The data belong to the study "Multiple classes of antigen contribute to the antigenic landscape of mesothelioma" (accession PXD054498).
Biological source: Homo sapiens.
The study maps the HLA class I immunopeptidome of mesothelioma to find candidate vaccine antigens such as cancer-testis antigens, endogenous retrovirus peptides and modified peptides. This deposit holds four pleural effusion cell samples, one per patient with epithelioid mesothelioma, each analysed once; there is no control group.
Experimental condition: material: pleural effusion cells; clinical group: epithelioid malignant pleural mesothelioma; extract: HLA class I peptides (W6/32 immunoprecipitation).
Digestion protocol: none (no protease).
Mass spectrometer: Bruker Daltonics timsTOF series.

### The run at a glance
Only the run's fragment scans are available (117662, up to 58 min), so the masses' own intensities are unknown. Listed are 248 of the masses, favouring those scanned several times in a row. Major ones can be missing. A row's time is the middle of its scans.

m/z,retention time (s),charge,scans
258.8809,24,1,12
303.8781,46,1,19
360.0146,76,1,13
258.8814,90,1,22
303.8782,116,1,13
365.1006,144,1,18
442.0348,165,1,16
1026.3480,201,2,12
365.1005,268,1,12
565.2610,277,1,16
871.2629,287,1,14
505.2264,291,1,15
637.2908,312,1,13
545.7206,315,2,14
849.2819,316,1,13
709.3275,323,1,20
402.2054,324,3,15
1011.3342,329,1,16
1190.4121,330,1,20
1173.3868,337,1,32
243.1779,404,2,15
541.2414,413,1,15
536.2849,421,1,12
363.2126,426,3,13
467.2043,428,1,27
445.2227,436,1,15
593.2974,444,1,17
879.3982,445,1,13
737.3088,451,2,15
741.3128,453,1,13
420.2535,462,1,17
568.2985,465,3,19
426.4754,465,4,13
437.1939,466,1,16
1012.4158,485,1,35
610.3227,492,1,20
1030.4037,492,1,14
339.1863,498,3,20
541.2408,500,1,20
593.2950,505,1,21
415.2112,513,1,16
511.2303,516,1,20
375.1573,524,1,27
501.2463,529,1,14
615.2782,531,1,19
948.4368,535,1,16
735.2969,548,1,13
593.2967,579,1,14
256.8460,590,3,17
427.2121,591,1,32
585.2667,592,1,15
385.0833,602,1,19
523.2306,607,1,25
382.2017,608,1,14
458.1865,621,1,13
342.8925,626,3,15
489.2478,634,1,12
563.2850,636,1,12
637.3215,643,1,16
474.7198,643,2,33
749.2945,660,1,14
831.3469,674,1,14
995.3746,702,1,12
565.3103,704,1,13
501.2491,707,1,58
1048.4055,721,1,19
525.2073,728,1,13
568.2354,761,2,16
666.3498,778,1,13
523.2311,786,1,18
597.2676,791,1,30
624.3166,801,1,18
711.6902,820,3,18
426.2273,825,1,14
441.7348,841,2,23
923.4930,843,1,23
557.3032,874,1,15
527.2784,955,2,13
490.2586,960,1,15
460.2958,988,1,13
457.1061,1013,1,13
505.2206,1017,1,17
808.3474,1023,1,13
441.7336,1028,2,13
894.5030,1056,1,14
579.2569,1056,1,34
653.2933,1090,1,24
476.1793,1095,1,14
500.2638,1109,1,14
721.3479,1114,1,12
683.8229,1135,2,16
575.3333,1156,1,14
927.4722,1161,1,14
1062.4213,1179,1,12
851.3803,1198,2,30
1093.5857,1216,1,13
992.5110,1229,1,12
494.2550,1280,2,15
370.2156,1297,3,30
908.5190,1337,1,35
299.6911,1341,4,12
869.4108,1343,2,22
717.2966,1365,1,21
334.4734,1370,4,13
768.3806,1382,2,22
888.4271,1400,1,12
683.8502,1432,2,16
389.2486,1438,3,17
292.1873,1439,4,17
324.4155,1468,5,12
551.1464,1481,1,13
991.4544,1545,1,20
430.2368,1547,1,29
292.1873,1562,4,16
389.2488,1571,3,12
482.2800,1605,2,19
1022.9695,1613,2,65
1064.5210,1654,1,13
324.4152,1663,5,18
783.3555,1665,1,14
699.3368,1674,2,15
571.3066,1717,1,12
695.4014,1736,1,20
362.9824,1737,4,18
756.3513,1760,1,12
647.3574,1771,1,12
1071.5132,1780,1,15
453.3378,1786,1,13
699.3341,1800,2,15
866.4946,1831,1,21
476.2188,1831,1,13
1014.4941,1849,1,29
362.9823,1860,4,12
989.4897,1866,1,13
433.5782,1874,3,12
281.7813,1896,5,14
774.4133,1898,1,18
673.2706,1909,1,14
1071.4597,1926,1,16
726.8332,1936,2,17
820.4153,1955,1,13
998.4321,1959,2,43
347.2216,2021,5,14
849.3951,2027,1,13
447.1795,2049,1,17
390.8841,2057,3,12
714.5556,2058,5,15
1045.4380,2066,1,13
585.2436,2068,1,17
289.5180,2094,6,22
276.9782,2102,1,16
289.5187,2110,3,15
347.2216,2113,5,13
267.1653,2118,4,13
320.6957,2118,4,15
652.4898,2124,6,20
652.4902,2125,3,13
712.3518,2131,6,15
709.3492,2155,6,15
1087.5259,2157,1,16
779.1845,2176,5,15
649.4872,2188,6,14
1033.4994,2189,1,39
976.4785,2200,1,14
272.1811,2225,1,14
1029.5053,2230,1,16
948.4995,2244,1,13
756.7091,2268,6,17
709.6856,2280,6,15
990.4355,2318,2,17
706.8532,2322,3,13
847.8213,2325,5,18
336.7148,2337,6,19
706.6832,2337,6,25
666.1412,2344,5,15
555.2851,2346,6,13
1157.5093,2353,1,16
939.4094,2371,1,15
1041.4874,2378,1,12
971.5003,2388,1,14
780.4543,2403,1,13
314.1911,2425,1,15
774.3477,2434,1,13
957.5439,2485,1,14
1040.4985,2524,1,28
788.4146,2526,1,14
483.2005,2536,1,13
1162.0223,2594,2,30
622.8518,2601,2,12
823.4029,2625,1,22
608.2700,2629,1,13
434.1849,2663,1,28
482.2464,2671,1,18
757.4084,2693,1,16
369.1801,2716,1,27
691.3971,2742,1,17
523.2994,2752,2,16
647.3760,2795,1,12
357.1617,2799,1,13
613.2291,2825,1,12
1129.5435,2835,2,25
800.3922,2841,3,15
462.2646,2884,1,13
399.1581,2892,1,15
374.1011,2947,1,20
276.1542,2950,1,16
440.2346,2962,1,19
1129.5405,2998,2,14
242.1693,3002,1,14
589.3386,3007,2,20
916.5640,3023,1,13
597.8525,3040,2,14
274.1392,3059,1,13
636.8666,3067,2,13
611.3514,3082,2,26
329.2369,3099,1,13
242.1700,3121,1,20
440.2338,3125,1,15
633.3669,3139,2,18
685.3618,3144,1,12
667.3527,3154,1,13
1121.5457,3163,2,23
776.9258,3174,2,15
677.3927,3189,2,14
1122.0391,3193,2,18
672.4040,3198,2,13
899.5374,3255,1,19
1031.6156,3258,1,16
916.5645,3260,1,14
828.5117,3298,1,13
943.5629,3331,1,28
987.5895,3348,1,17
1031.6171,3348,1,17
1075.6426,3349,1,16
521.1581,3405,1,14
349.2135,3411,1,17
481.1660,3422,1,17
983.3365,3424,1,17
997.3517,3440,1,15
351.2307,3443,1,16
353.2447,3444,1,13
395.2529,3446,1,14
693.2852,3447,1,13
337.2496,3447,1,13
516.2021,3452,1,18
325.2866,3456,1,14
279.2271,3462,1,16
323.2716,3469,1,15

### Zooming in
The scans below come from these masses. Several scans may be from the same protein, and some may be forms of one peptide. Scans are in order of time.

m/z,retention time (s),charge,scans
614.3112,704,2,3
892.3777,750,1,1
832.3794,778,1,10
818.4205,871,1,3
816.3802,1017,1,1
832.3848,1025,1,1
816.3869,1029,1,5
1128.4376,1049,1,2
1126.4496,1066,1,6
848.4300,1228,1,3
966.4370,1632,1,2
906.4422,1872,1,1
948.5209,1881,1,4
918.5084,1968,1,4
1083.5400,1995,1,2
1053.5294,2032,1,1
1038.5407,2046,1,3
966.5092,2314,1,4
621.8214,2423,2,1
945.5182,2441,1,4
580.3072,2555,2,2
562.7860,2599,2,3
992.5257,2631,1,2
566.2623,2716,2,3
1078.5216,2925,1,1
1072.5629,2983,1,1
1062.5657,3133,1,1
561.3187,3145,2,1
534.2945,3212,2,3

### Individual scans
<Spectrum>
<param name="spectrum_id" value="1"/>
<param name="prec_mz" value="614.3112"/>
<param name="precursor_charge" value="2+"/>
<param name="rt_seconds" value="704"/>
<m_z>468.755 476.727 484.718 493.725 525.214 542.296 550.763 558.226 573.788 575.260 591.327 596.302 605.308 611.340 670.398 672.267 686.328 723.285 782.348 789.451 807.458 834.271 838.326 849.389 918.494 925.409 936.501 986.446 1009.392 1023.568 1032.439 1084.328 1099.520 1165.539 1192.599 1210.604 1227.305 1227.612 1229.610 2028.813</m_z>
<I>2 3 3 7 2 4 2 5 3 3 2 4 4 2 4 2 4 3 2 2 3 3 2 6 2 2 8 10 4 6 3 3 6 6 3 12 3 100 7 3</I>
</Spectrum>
Possible sequences:
1. KLHYKHESW - 99%
From: Deoxycytidine kinase (DCK, P27707)
Fragment matches: 558.23 [y4+], 686.33 [y5+], 849.39 [y6+], 986.45 [y7+], 493.73 [y7++], 1099.52 [y8+], 542.30 [b4+], 670.40 [b5+], 807.46 [b6+], 936.50 [b7+], 468.76 [b7++], 484.72 [y7-H2O++], 789.45 [b6-H2O+], 918.49 [b7-H2O+], 605.31 [p-H2O++], 1227.61 [p+]

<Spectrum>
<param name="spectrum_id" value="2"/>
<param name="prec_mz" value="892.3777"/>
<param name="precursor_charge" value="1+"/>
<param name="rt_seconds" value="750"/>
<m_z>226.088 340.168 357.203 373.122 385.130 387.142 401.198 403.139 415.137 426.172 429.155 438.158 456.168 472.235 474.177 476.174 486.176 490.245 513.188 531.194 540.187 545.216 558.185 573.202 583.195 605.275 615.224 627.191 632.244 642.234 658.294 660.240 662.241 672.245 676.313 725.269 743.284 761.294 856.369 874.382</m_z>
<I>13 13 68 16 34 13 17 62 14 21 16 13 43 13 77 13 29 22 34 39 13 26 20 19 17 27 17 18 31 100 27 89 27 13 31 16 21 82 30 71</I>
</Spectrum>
Possible sequences:
1. SEADAGETL - 99%
From: Protein SON (SON, P18583)
Fragment matches: 490.25 [y5+], 605.28 [y6+], 676.31 [y7+], 403.14 [b4+], 474.18 [b5+], 531.19 [b6+], 660.24 [b7+], 761.29 [b8+], 401.20 [y4-H2O+], 472.24 [y5-H2O+], 658.29 [y7-H2O+], 385.13 [b4-H2O+], 456.17 [b5-H2O+], 513.19 [b6-H2O+], 642.23 [b7-H2O+], 743.28 [b8-H2O+], 632.24 [a7+], 874.38 [p-H2O+], 387.14 [int(EADA)]

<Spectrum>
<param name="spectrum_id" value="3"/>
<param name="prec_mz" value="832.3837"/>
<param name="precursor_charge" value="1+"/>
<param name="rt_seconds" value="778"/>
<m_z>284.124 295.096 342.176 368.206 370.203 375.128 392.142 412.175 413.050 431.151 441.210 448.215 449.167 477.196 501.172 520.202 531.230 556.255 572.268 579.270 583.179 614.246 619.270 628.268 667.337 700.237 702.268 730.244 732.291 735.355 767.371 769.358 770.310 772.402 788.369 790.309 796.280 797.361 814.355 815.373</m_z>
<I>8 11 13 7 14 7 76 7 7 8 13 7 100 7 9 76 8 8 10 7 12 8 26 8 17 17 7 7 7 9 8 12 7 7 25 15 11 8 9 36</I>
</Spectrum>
Possible sequences:
1. AAAVAGPEM[+15.9949] - 99%
From: EGF-containing fibulin-like extracellular matrix protein 1 (EFEMP1, Q12805)
Fragment matches: 295.10 [y2+], 392.14 [y3+], 449.17 [y4+], 520.20 [y5+], 619.27 [y6+], 667.34 [b8+], 431.15 [y4-H2O+], 284.12 [int(GPE)]

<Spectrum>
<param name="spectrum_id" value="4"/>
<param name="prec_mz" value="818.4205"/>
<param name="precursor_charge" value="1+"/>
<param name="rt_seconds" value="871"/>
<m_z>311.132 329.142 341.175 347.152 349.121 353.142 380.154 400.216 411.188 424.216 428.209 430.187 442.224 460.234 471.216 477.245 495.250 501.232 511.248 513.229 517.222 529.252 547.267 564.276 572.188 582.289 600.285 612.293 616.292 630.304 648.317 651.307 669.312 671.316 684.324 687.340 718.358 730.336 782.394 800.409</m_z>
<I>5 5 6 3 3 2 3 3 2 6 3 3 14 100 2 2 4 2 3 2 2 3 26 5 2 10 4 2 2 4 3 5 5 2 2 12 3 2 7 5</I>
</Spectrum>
Possible sequences:
1. VATSPGSSL - 99%
From: KAT8 regulatory NSL complex subunit 3 (KANSL3, Q9P2N6)
Fragment matches: 460.23 [y5+], 547.27 [y6+], 648.32 [y7+], 600.29 [b7+], 687.34 [b8+], 442.22 [y5-H2O+], 529.25 [y6-H2O+], 630.30 [y7-H2O+], 341.18 [b4-H2O+], 495.25 [b6-H2O+], 582.29 [b7-H2O+], 669.31 [b8-H2O+], 800.41 [p-H2O+], 329.14 [int(SPGS)]

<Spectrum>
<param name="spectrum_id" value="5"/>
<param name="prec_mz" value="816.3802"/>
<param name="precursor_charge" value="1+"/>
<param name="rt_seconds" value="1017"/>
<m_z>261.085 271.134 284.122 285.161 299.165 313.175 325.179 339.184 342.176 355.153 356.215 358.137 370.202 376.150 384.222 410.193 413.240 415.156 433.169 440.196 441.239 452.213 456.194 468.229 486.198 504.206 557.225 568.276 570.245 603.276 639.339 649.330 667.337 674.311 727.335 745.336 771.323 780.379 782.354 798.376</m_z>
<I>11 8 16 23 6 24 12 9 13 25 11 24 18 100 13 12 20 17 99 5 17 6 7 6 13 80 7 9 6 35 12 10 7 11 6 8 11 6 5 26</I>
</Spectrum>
Compared with scan 3, this peptide measures about 16.00 Da lighter. Recurring here: that scan's b8+. Shifted by that mass: that scan's y4+ to 433.17, y5+ to 504.21, y6+ to 603.28.
Possible sequences:
1. AAAVAGPEM - 99%
From: EGF-containing fibulin-like extracellular matrix protein 1 (EFEMP1, Q12805)
Fragment matches: 376.15 [y3+], 433.17 [y4+], 504.21 [y5+], 603.28 [y6+], 674.31 [y7+], 745.34 [y8+], 384.22 [b5+], 441.24 [b6+], 667.34 [b8+], 261.09 [y2-H2O+], 358.14 [y3-H2O+], 415.16 [y4-H2O+], 486.20 [y5-H2O+], 727.34 [y8-H2O+], 649.33 [b8-H2O+], 413.24 [a6+], 639.34 [a8+], 798.38 [p-H2O+], 284.12 [int(GPE)], 299.17 [int(AVAG)], 325.18 [int(VAGP)], 355.15 [int(AGPE)]

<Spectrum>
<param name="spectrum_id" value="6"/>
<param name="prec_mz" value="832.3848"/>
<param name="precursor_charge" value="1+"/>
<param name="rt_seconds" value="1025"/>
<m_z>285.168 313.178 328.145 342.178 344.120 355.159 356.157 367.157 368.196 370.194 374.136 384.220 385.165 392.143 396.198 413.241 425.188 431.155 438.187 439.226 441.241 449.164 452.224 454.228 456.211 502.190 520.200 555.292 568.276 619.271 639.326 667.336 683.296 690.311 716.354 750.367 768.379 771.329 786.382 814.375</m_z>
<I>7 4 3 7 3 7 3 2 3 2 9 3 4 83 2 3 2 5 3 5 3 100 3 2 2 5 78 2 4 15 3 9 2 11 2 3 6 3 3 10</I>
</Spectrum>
The same precursor as scan 3, but 4 min later. Shared peaks include scan 3's b8+, y3+, y4+, y5+ and y6+.
Possible sequences:
1. AAAVAGPEM[+15.9949] - 99%
From: EGF-containing fibulin-like extracellular matrix protein 1 (EFEMP1, Q12805)
Fragment matches: 392.14 [y3+], 449.16 [y4+], 520.20 [y5+], 619.27 [y6+], 690.31 [y7+], 313.18 [b4+], 384.22 [b5+], 441.24 [b6+], 667.34 [b8+], 328.15 [y3-CH4SO+], 374.14 [y3-H2O+], 385.17 [y4-CH4SO+], 431.16 [y4-H2O+], 456.21 [y5-CH4SO+], 502.19 [y5-H2O+], 413.24 [a6+], 768.38 [p-CH4SO+], 814.38 [p-H2O+], 355.16 [int(AGPE)], 356.16 [int(AGPE) 13C]

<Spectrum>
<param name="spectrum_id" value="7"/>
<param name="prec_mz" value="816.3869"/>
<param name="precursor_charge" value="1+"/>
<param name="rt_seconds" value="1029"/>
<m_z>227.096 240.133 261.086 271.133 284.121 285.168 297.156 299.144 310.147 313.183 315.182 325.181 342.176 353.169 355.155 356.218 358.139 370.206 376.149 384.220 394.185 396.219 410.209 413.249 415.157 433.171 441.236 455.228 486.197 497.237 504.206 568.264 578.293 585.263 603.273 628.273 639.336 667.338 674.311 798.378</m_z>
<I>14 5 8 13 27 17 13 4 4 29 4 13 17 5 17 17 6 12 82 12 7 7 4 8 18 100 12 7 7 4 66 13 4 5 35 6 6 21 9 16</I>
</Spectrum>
The same precursor as scan 5 and at about the same time. Recurring here: that scan's b5+, b6+, b8+, y3+, y4+, y5+, y6+ and y7+.
Possible sequences:
1. AAAVAGPEM - 99%
From: EGF-containing fibulin-like extracellular matrix protein 1 (EFEMP1, Q12805)
Fragment matches: 376.15 [y3+], 433.17 [y4+], 504.21 [y5+], 603.27 [y6+], 674.31 [y7+], 313.18 [b4+], 384.22 [b5+], 441.24 [b6+], 667.34 [b8+], 261.09 [y2-H2O+], 358.14 [y3-H2O+], 415.16 [y4-H2O+], 486.20 [y5-H2O+], 585.26 [y6-H2O+], 413.25 [a6+], 639.34 [a8+], 798.38 [p-H2O+], 227.10 [int(PE)], 284.12 [int(GPE)], 325.18 [int(VAGP)], 355.16 [int(AGPE)]

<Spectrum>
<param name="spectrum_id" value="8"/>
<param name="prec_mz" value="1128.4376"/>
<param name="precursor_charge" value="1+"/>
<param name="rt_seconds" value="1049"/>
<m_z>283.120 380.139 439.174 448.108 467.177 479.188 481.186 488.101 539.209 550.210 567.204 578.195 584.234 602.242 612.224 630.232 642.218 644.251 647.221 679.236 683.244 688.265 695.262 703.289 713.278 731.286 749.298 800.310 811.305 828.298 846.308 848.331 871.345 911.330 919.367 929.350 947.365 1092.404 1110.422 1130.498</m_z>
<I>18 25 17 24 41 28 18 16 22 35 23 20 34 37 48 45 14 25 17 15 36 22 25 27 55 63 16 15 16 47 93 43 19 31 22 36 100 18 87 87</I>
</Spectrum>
Possible sequences:
1. YTDSYTDTY - 99%
From: Protein SON (SON, P18583)
Fragment matches: 283.12 [y2+], 749.30 [y6+], 380.14 [b3+], 467.18 [b4+], 630.23 [b5+], 731.29 [b6+], 846.31 [b7+], 947.37 [b8+], 481.19 [y4-H2O+], 644.25 [y5-H2O+], 612.22 [b5-H2O+], 713.28 [b6-H2O+], 828.30 [b7-H2O+], 929.35 [b8-H2O+], 439.17 [a4+], 602.24 [a5+], 703.29 [a6+], 919.37 [a8+], 1110.42 [p-H2O+]

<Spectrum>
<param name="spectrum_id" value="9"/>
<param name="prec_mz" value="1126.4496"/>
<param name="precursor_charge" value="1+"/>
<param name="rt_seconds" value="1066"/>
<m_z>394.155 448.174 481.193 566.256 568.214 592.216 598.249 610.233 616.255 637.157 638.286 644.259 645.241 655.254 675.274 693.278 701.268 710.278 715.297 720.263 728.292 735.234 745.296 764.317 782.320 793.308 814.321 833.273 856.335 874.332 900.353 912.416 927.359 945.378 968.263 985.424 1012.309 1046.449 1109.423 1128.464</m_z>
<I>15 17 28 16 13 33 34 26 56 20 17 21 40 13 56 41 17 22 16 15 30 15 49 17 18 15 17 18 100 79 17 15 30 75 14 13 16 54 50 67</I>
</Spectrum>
Possible sequences:
1. YTDTYTEAY - 99%
From: Protein SON (SON, P18583)
Fragment matches: 481.19 [b4+], 644.26 [b5+], 745.30 [b6+], 874.33 [b7+], 945.38 [b8+], 856.34 [b7-H2O+], 927.36 [b8-H2O+], 616.26 [a5+], 1109.42 [p-NH3+], 394.16 [int(YTE)]

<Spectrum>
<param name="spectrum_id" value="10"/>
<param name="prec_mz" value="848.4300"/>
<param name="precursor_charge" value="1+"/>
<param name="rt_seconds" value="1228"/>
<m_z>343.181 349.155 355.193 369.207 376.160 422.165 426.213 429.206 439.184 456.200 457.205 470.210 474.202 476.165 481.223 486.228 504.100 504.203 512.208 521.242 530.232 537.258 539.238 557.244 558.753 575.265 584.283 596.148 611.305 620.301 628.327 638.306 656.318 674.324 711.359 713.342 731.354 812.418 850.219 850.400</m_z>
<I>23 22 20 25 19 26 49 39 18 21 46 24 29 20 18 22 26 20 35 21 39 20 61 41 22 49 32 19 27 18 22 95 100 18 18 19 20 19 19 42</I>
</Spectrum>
Possible sequences:
1. GETSVTVGV - 98%
From: Protein SON (SON, P18583)
Fragment matches: 474.20 [b5+], 575.27 [b6+], 674.32 [b7+], 731.35 [b8+], 456.20 [b5-H2O+], 557.24 [b6-H2O+], 656.32 [b7-H2O+], 713.34 [b8-H2O+]

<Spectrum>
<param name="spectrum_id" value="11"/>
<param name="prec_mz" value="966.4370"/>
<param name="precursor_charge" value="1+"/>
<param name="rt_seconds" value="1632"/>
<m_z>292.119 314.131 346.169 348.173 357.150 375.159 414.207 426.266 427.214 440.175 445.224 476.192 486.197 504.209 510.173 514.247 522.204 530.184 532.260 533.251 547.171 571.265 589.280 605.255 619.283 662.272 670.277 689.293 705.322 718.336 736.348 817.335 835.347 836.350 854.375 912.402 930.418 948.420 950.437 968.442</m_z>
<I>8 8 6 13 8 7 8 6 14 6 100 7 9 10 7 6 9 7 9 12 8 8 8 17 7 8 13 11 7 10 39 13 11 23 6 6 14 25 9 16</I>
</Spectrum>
Possible sequences:
1. TEFGSPSEL - 99%
From: Telomerase Cajal body protein 1 (WRAP53, Q9BUR4)
Fragment matches: 348.17 [y3+], 445.22 [y4+], 532.26 [y5+], 589.28 [y6+], 736.35 [y7+], 522.20 [b5+], 619.28 [b6+], 835.35 [b8+], 427.21 [y4-H2O+], 514.25 [y5-H2O+], 571.27 [y6-H2O+], 718.34 [y7-H2O+], 504.21 [b5-H2O+], 817.34 [b8-H2O+], 948.42 [p-H2O+], 314.13 [int(PSE)]

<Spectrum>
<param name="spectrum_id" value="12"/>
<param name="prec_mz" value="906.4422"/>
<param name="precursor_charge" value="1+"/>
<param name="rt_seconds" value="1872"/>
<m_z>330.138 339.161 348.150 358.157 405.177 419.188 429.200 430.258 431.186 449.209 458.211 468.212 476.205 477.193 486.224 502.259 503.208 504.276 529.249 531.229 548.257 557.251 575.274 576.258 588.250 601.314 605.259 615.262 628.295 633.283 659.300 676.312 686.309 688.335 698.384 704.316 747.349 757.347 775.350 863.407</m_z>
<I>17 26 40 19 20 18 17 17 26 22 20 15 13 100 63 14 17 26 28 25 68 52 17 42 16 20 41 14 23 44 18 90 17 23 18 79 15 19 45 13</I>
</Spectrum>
Possible sequences:
1. FAEEVGAAL - 99%
From: 18S rRNA aminocarboxypropyltransferase (TSR3, Q9UJK0)
Fragment matches: 430.26 [y5+], 688.34 [y7+], 348.15 [b3+], 477.19 [b4+], 576.26 [b5+], 633.28 [b6+], 704.32 [b7+], 775.35 [b8+], 615.26 [b6-H2O+], 686.31 [b7-H2O+], 757.35 [b8-H2O+], 548.26 [a5+], 676.31 [a7+], 747.35 [a8+], 358.16 [int(EEV)]

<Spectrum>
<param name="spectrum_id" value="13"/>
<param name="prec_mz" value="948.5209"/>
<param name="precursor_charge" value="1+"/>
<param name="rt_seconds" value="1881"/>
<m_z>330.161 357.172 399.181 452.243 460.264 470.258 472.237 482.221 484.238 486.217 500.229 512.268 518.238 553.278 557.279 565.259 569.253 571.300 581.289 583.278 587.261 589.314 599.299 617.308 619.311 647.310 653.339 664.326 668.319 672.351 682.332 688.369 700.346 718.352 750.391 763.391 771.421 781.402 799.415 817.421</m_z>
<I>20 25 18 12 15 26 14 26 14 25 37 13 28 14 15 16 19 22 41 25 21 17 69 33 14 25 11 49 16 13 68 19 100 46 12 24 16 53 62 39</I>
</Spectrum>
Possible sequences:
1. LESSTVTVL - 99%
From: Protein SON (SON, P18583)
Fragment matches: 330.16 [b3+], 518.24 [b5+], 617.31 [b6+], 718.35 [b7+], 817.42 [b8+], 399.18 [b4-H2O+], 500.23 [b5-H2O+], 599.30 [b6-H2O+], 700.35 [b7-H2O+], 799.42 [b8-H2O+], 589.31 [a6+]

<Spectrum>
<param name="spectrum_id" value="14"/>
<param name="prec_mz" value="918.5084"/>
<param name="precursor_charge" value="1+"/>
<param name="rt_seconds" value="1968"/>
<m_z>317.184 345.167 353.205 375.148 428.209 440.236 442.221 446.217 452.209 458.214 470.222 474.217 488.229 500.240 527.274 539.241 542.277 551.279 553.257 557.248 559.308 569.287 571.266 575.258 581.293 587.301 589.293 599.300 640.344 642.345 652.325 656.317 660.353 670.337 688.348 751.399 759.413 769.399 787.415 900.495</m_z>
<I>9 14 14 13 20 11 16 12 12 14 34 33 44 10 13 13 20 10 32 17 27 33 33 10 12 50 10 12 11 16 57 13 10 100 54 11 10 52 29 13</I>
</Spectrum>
Possible sequences:
1. LESSAVTVL - 99%
From: Protein SON (SON, P18583)
Fragment matches: 488.23 [b5+], 587.30 [b6+], 688.35 [b7+], 787.42 [b8+], 470.22 [b5-H2O+], 569.29 [b6-H2O+], 670.34 [b7-H2O+], 769.40 [b8-H2O+], 559.31 [a6+], 660.35 [a7+], 900.50 [p-H2O+], 375.15 [int(ESSA)]

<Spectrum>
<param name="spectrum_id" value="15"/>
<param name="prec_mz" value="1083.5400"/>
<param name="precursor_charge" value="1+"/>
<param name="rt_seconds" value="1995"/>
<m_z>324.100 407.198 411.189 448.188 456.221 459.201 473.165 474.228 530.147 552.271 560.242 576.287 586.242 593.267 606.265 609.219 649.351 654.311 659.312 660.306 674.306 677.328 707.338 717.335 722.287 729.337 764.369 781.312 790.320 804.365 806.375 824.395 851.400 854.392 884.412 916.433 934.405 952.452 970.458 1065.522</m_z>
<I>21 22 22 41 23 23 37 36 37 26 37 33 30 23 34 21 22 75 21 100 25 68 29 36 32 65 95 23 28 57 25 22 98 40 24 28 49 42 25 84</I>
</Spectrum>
Possible sequences:
1. KTFNWSSTL - 99%
From: Zinc finger protein 254 (ZNF254, O75437) (or a close relative)
Fragment matches: 407.20 [y4+], 593.27 [y5+], 707.34 [y6+], 854.39 [y7+], 677.33 [b5+], 764.37 [b6+], 851.40 [b7+], 952.45 [b8+], 474.23 [b4-NH3+], 659.31 [b5-H2O+], 660.31 [b5-NH3+], 934.41 [b8-H2O+], 649.35 [a5+], 1065.52 [p-H2O+]

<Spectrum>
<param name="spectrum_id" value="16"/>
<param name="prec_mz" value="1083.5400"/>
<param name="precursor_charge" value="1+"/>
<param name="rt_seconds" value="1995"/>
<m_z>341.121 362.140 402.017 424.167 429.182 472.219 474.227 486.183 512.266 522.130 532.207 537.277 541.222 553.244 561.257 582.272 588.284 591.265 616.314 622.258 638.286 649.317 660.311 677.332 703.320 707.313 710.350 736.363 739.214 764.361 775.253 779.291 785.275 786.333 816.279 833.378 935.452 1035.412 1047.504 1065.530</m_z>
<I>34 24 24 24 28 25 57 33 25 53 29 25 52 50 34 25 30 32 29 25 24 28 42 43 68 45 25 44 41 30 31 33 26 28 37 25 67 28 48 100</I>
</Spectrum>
Possible sequences:
1. KTFNWSSTL - 90%
From: Zinc finger protein 254 (ZNF254, O75437) (or a close relative)
Fragment matches: 707.31 [y6+], 677.33 [b5+], 764.36 [b6+], 474.23 [b4-NH3+], 660.31 [b5-NH3+], 833.38 [b7-H2O+], 935.45 [b8-NH3+], 1065.53 [p-H2O+]

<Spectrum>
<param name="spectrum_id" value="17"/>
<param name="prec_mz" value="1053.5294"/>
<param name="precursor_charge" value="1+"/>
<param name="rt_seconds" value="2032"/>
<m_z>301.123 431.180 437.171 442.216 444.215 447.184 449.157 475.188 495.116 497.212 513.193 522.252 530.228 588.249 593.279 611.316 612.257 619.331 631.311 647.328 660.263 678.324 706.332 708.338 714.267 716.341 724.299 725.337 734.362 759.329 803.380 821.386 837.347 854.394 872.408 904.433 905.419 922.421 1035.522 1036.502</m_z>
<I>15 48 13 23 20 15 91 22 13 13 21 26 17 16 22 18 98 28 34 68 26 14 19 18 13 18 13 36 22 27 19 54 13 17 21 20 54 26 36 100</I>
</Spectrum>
Possible sequences:
1. KAFNWSSTL - 99%
From: Zinc finger protein 254 (ZNF254, O75437) (or a close relative)
Fragment matches: 593.28 [y5+], 854.39 [y7+], 647.33 [b5+], 734.36 [b6+], 821.39 [b7+], 922.42 [b8+], 837.35 [y7-NH3+], 444.22 [b4-NH3+], 716.34 [b6-H2O+], 803.38 [b7-H2O+], 904.43 [b8-H2O+], 905.42 [b8-NH3+], 619.33 [a5+], 1035.52 [p-H2O+], 1036.50 [p-NH3+], 301.12 [int(NW)], 475.19 [int(NWSS)]

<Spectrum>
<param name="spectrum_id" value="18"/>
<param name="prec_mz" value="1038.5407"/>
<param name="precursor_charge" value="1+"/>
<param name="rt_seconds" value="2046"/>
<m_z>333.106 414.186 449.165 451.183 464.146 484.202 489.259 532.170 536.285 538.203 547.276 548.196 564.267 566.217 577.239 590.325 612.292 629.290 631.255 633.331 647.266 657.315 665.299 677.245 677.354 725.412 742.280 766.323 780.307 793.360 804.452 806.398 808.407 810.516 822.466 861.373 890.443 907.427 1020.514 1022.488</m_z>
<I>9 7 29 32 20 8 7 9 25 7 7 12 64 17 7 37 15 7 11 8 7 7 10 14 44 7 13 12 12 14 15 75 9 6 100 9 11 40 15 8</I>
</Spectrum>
Possible sequences:
1. SEPHILETL - 99%
From: Protein SON (SON, P18583)
Fragment matches: 725.41 [y6+], 822.47 [y7+], 451.18 [b4+], 564.27 [b5+], 677.35 [b6+], 806.40 [b7+], 907.43 [b8+], 804.45 [y7-H2O+], 536.29 [a5+], 1020.51 [p-H2O+], 590.33 [int(PHILE)]

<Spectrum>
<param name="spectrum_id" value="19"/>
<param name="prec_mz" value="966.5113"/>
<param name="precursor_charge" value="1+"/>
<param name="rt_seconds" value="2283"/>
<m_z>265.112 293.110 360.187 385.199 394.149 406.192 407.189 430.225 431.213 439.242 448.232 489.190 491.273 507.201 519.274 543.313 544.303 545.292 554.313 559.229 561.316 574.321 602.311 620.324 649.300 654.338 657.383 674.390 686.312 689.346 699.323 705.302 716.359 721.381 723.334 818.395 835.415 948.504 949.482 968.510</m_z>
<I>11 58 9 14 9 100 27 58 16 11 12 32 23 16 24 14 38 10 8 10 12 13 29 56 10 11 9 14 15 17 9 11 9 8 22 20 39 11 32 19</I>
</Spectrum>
Possible sequences:
1. YEIITNTL - 99%
From: Thromboxane-A synthase (TBXAS1, P24557)
Fragment matches: 448.23 [y4+], 561.32 [y5+], 674.39 [y6+], 293.11 [b2+], 406.19 [b3+], 519.27 [b4+], 620.32 [b5+], 835.42 [b7+], 430.23 [y4-H2O+], 431.21 [y4-NH3+], 543.31 [y5-H2O+], 544.30 [y5-NH3+], 657.38 [y6-NH3+], 602.31 [b5-H2O+], 716.36 [b6-H2O+], 818.40 [b7-NH3+], 265.11 [a2+], 491.27 [a4+], 948.50 [p-H2O+], 949.48 [p-NH3+], 407.19 [b3+ 13C]

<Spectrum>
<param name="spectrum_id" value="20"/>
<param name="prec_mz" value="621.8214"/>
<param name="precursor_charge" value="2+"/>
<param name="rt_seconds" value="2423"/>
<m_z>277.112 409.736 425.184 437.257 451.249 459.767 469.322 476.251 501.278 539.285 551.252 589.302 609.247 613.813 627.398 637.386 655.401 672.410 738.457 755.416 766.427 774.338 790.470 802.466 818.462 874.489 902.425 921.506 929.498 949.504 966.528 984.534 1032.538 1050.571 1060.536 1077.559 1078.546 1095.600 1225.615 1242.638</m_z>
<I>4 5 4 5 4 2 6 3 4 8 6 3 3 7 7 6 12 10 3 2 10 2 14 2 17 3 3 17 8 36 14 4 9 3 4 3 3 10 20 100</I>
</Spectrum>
Possible sequences:
1. RLAKWYMQF - 99%
From: AP-2 complex subunit sigma (AP2S1, P53680)
Fragment matches: 425.18 [y3+], 902.43 [y6+], 469.32 [b4+], 655.40 [b5+], 818.46 [b6+], 409.74 [b6++], 949.50 [b7+], 1077.56 [b8+], 539.29 [b8++], 637.39 [b5-H2O+], 1060.54 [b8-NH3+], 627.40 [a5+], 790.47 [a6+], 921.51 [a7+], 1242.64 [p+], 609.25 [int(WYMQ)], 1078.55 [b8+ 13C]

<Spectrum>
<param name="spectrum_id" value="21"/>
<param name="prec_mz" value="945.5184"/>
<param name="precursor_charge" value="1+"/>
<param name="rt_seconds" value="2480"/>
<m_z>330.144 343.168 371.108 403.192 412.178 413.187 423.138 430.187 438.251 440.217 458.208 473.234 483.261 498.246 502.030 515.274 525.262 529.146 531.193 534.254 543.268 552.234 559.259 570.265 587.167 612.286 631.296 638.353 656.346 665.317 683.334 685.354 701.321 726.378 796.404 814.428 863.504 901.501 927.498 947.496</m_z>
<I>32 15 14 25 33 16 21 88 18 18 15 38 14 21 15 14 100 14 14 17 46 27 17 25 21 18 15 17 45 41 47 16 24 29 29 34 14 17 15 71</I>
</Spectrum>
Possible sequences:
1. AEQTIISAL - 99%
From: Conserved oligomeric Golgi complex subunit 5 (COG5, Q9UP83)
Fragment matches: 430.19 [b4+], 543.27 [b5+], 656.35 [b6+], 814.43 [b8+], 412.18 [b4-H2O+], 525.26 [b5-H2O+], 638.35 [b6-H2O+], 726.38 [b7-NH3+], 796.40 [b8-H2O+], 927.50 [p-H2O+], 413.19 [b4-H2O+ 13C]

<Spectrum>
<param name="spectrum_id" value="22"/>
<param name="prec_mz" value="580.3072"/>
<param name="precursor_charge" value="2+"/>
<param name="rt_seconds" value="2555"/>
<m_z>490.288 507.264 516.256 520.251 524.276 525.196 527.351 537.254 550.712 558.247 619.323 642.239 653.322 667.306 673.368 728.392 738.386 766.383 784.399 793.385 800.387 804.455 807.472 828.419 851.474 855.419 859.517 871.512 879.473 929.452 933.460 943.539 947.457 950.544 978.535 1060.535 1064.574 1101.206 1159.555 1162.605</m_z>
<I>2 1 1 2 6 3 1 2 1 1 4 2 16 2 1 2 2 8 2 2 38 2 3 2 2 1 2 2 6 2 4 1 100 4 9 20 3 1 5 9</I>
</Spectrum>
Possible sequences:
1. VLFFERSVY - 99%
From: Deoxycytidine kinase (DCK, P27707)
Fragment matches: 524.28 [y4+], 653.32 [y5+], 800.39 [y6+], 947.46 [y7+], 1060.54 [y8+], 879.47 [b7+], 978.54 [b8+], 929.45 [y7-H2O+], 851.47 [a7+], 950.54 [a8+], 520.25 [int(FERS)]

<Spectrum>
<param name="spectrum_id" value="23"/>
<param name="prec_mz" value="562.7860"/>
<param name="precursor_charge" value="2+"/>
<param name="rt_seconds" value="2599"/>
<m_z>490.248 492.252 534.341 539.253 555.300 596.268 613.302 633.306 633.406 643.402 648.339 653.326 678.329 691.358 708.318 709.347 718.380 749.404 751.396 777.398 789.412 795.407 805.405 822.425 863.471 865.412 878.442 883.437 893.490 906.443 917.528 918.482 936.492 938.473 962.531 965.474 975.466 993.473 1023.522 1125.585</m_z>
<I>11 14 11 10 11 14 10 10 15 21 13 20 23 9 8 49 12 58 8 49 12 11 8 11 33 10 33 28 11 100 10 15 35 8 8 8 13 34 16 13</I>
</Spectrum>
Possible sequences:
1. TSFRWVESL - 99%
From: Fatty acid synthase (FASN, P49327)
Fragment matches: 633.31 [y5+], 789.41 [y6+], 936.49 [y7+], 1023.52 [y8+], 492.25 [b4+], 678.33 [b5+], 777.40 [b6+], 906.44 [b7+], 993.47 [b8+], 918.48 [y7-H2O+], 975.47 [b8-H2O+], 749.40 [a6+], 878.44 [a7+], 965.47 [a8+], 490.25 [int(FRW)]

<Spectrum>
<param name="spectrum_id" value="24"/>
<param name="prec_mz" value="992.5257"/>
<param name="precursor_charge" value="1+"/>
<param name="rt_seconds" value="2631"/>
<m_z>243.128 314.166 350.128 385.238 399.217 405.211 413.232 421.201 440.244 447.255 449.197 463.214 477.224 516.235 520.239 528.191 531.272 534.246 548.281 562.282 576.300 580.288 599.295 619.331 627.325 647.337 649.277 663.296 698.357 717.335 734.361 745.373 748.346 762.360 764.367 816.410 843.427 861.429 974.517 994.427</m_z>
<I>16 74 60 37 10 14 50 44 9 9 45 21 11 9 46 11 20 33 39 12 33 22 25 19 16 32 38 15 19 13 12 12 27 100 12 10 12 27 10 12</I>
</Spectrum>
Possible sequences:
1. IEAVYADVL - 99%
From: COP9 signalosome complex subunit 7a (COPS7A, Q9UBW8)
Fragment matches: 580.29 [y5+], 243.13 [b2+], 314.17 [b3+], 413.23 [b4+], 576.30 [b5+], 647.34 [b6+], 762.36 [b7+], 861.43 [b8+], 399.22 [y4-H2O+], 562.28 [y5-H2O+], 843.43 [b8-H2O+], 385.24 [a4+], 619.33 [a6+], 734.36 [a7+], 974.52 [p-H2O+], 350.13 [int(YAD)], 405.21 [int(AVYA)], 449.20 [int(VYAD)], 463.21 [int(EAVY)]

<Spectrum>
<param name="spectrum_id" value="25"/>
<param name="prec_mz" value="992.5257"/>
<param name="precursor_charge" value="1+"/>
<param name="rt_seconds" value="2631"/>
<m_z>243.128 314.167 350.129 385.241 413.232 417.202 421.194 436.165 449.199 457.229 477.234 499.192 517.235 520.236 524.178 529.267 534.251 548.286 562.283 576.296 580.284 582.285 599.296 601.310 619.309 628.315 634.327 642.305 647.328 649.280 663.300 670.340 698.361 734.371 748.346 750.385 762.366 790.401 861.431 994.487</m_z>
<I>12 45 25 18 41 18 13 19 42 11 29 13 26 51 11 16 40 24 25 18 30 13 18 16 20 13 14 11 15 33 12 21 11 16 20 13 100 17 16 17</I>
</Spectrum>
Same precursor as scan 24 and at about the same time. The peaks in common include scan 24's b2+, b3+, b4+, b5+, b6+, b7+, b8+ and y5+.
Possible sequences:
1. IEAVYADVL - 99%
From: COP9 signalosome complex subunit 7a (COPS7A, Q9UBW8)
Fragment matches: 580.28 [y5+], 750.39 [y7+], 243.13 [b2+], 314.17 [b3+], 413.23 [b4+], 576.30 [b5+], 647.33 [b6+], 762.37 [b7+], 861.43 [b8+], 562.28 [y5-H2O+], 385.24 [a4+], 350.13 [int(YAD)], 449.20 [int(VYAD)]

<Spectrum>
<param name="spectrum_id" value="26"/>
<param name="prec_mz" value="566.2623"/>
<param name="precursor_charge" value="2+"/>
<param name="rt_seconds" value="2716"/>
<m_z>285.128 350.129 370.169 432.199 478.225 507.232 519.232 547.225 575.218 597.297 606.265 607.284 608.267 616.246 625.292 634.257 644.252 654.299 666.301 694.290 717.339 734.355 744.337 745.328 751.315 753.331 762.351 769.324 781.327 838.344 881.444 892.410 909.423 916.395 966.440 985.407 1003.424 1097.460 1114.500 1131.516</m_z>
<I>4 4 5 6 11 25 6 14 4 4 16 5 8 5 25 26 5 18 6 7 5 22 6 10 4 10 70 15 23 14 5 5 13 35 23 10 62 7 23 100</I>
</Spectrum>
Possible sequences:
1. KSFDFHFGF - 99%
From: Protein unc-119 homolog A (UNC119, Q13432)
Fragment matches: 507.23 [y4+], 654.30 [y5+], 769.32 [y6+], 916.40 [y7+], 1003.42 [y8+], 478.23 [b4+], 625.29 [b5+], 762.35 [b6+], 909.42 [b7+], 966.44 [b8+], 751.32 [y6-H2O+], 985.41 [y8-H2O+], 607.28 [b5-H2O+], 608.27 [b5-NH3+], 744.34 [b6-H2O+], 745.33 [b6-NH3+], 597.30 [a5+], 734.36 [a6+], 1131.52 [p+], 285.13 [int(FH)], 350.13 [int(SFD)], 432.20 [int(FHF)], 547.23 [int(FDFH)]

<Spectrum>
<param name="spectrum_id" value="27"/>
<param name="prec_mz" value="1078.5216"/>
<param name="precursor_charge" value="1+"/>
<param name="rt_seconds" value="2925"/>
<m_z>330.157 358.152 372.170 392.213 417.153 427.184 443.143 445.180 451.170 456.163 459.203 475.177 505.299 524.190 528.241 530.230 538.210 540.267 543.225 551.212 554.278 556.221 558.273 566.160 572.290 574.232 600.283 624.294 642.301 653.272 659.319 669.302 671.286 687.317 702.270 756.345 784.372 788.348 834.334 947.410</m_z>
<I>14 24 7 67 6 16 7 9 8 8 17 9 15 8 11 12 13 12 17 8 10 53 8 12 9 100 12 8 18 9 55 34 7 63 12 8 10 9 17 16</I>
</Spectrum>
Possible sequences:
1. SEIEDLPYL - 99%
From: Male-specific lethal 1 homolog (MSL1, Q68DK7)
Fragment matches: 392.21 [y3+], 505.30 [y4+], 330.16 [b3+], 459.20 [b4+], 574.23 [b5+], 687.32 [b6+], 784.37 [b7+], 947.41 [b8+], 556.22 [b5-H2O+], 669.30 [b6-H2O+], 659.32 [a6+], 358.15 [int(IED)], 372.17 [int(EIE)]

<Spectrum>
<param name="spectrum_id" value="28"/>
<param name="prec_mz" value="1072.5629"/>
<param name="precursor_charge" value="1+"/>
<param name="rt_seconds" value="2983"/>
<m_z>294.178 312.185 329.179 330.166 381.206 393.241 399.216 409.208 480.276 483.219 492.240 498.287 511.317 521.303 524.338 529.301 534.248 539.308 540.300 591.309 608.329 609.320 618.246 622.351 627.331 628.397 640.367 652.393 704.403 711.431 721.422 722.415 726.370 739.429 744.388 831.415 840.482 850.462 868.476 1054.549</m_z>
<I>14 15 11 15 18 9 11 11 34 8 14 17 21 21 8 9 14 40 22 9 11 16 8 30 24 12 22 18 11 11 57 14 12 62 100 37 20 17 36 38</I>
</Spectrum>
Possible sequences:
1. LQSPITVEW - 99%
From: HLA class II histocompatibility antigen, DQ beta 2 chain (HLA-DQB2, P05538)
Fragment matches: 534.25 [y4+], 744.39 [y6+], 831.42 [y7+], 329.18 [b3+], 539.31 [b5+], 640.37 [b6+], 739.43 [b7+], 868.48 [b8+], 726.37 [y6-H2O+], 409.21 [b4-NH3+], 521.30 [b5-H2O+], 622.35 [b6-H2O+], 721.42 [b7-H2O+], 722.42 [b7-NH3+], 850.46 [b8-H2O+], 511.32 [a5+], 711.43 [a7+], 840.48 [a8+], 1054.55 [p-H2O+], 294.18 [int(PIT-H2O)], 312.19 [int(PIT)], 330.17 [int(TVE)], 399.22 [int(SPIT)], 540.30 [int(PITVE)]

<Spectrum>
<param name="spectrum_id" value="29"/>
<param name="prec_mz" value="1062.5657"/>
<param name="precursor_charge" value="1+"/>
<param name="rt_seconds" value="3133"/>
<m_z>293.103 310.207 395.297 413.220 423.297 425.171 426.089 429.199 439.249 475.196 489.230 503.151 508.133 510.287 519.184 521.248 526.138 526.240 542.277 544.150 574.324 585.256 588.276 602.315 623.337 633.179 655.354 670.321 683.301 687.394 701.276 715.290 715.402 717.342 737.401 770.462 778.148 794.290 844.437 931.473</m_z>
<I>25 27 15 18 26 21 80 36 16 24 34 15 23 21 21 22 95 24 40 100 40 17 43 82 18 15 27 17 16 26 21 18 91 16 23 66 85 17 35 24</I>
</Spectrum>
Possible sequences:
1. YEPVLIESL - 99%
From: Proactivator polypeptide-like 1 (PSAPL1, Q6NUJ1)
Fragment matches: 770.46 [y7+], 489.23 [b4+], 602.32 [b5+], 715.40 [b6+], 844.44 [b7+], 931.47 [b8+], 574.32 [a5+], 687.39 [a6+], 310.21 [int(PVL)], 423.30 [int(PVLI)], 439.25 [int(EPVL)]

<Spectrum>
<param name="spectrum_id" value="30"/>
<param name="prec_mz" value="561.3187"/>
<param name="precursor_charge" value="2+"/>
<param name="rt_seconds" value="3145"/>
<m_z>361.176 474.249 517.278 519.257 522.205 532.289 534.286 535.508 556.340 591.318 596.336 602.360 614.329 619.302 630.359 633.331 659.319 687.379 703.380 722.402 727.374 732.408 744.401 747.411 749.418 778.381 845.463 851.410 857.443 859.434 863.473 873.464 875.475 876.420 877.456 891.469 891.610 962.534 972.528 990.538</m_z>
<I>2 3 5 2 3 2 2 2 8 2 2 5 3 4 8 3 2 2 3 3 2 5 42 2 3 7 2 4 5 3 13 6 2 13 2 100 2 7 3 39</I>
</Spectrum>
Possible sequences:
1. KMLSGIGGFVL - 99%
From: HLA class II histocompatibility antigen, DQ beta 2 chain (HLA-DQB2, P05538) (or a close relative)
Fragment matches: 749.42 [y8+], 517.28 [b5+], 630.36 [b6+], 687.38 [b7+], 744.40 [b8+], 891.47 [b9+], 990.54 [b10+], 727.37 [b8-NH3+], 873.46 [b9-H2O+], 972.53 [b10-H2O+], 602.36 [a6+], 863.47 [a9+], 962.53 [a10+]

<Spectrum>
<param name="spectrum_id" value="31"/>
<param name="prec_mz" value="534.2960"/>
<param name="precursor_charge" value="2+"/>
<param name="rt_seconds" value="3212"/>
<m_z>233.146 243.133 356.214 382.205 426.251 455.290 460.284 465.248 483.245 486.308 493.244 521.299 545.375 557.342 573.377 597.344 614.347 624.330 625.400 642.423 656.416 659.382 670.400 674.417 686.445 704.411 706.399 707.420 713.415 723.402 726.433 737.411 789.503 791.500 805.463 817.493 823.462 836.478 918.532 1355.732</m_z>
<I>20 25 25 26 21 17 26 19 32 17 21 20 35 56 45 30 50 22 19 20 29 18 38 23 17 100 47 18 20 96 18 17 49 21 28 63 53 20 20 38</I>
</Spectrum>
Possible sequences:
1. MLKALFLTM - 99%
From: EGF-containing fibulin-like extracellular matrix protein 1 (EFEMP1, Q12805)
Fragment matches: 624.33 [y5+], 823.46 [y7+], 557.34 [b5+], 704.41 [b6+], 817.49 [b7+], 918.53 [b8+], 493.24 [y4-H2O+], 805.46 [y7-H2O+], 426.25 [b4-H2O+], 789.50 [a7+], 460.28 [int(KALF)]

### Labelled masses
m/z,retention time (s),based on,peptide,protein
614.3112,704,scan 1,KLHYKHESW,DCK
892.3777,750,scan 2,SEADAGETL,SON
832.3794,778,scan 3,AAAVAGPEM[+15.9949],EFEMP1
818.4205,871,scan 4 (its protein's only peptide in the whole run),VATSPGSSL,KANSL3 (rests on one peptide)
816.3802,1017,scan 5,AAAVAGPEM,EFEMP1
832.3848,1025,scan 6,AAAVAGPEM[+15.9949],EFEMP1
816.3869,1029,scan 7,AAAVAGPEM,EFEMP1
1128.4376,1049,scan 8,YTDSYTDTY,SON
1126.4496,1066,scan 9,YTDTYTEAY,SON
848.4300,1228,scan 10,GETSVTVGV,SON
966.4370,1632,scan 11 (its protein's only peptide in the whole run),TEFGSPSEL,WRAP53 (rests on one peptide)
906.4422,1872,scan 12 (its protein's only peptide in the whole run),FAEEVGAAL,TSR3 (rests on one peptide)
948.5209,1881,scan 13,LESSTVTVL,SON
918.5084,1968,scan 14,LESSAVTVL,SON
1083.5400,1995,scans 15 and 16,KTFNWSSTL,ZNF254 (or a close relative)
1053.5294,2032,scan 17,KAFNWSSTL,ZNF254 (or a close relative)
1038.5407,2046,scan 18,SEPHILETL,SON
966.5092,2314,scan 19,YEIITNTL,TBXAS1
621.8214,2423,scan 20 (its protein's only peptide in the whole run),RLAKWYMQF,AP2S1 (rests on one peptide)
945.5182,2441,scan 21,AEQTIISAL,COG5
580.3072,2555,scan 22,VLFFERSVY,DCK
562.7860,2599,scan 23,TSFRWVESL,FASN
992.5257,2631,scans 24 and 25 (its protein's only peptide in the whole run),IEAVYADVL,COPS7A (rests on one peptide)
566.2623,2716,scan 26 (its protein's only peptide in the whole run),KSFDFHFGF,UNC119 (rests on one peptide)
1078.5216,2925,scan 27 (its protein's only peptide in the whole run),SEIEDLPYL,MSL1 (rests on one peptide)
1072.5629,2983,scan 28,LQSPITVEW,HLA-DQB2
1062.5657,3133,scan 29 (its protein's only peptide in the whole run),YEPVLIESL,PSAPL1 (rests on one peptide)
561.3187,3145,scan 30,KMLSGIGGFVL,HLA-DQB2 (or a close relative)
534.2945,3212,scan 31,MLKALFLTM,EFEMP1

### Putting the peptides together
- Scans 1 and 22: 2 peptides of Deoxycytidine kinase (DCK, P27707). These scans cover residues 123-131 and 207-215 of its 260 residues.
- Scans 2, 8, 9, 10, 13, 14 and 18: 7 peptides of Protein SON (SON, P18583). These scans cover residues 197-205, 697-705, 1132-1144, 1360-1376 and 1585-1593 of its 2426 residues.
- Scans 3, 5, 6, 7 and 31: 2 peptides of EGF-containing fibulin-like extracellular matrix protein 1 (EFEMP1, Q12805). These scans cover residues 1-9 and 122-130 of its 493 residues.
- Scans 15, 16 and 17: 2 peptides of Zinc finger protein 254 (ZNF254, O75437). These scans cover residues 217-225 and 525-533 of its 659 residues. Each could also come from a close relative.
- Scans 28 and 30: 2 peptides of HLA class II histocompatibility antigen, DQ beta 2 chain (HLA-DQB2, P05538). These scans cover residues 211-219 and 229-239 of its 268 residues. 1 of the peptides could also come from a close relative.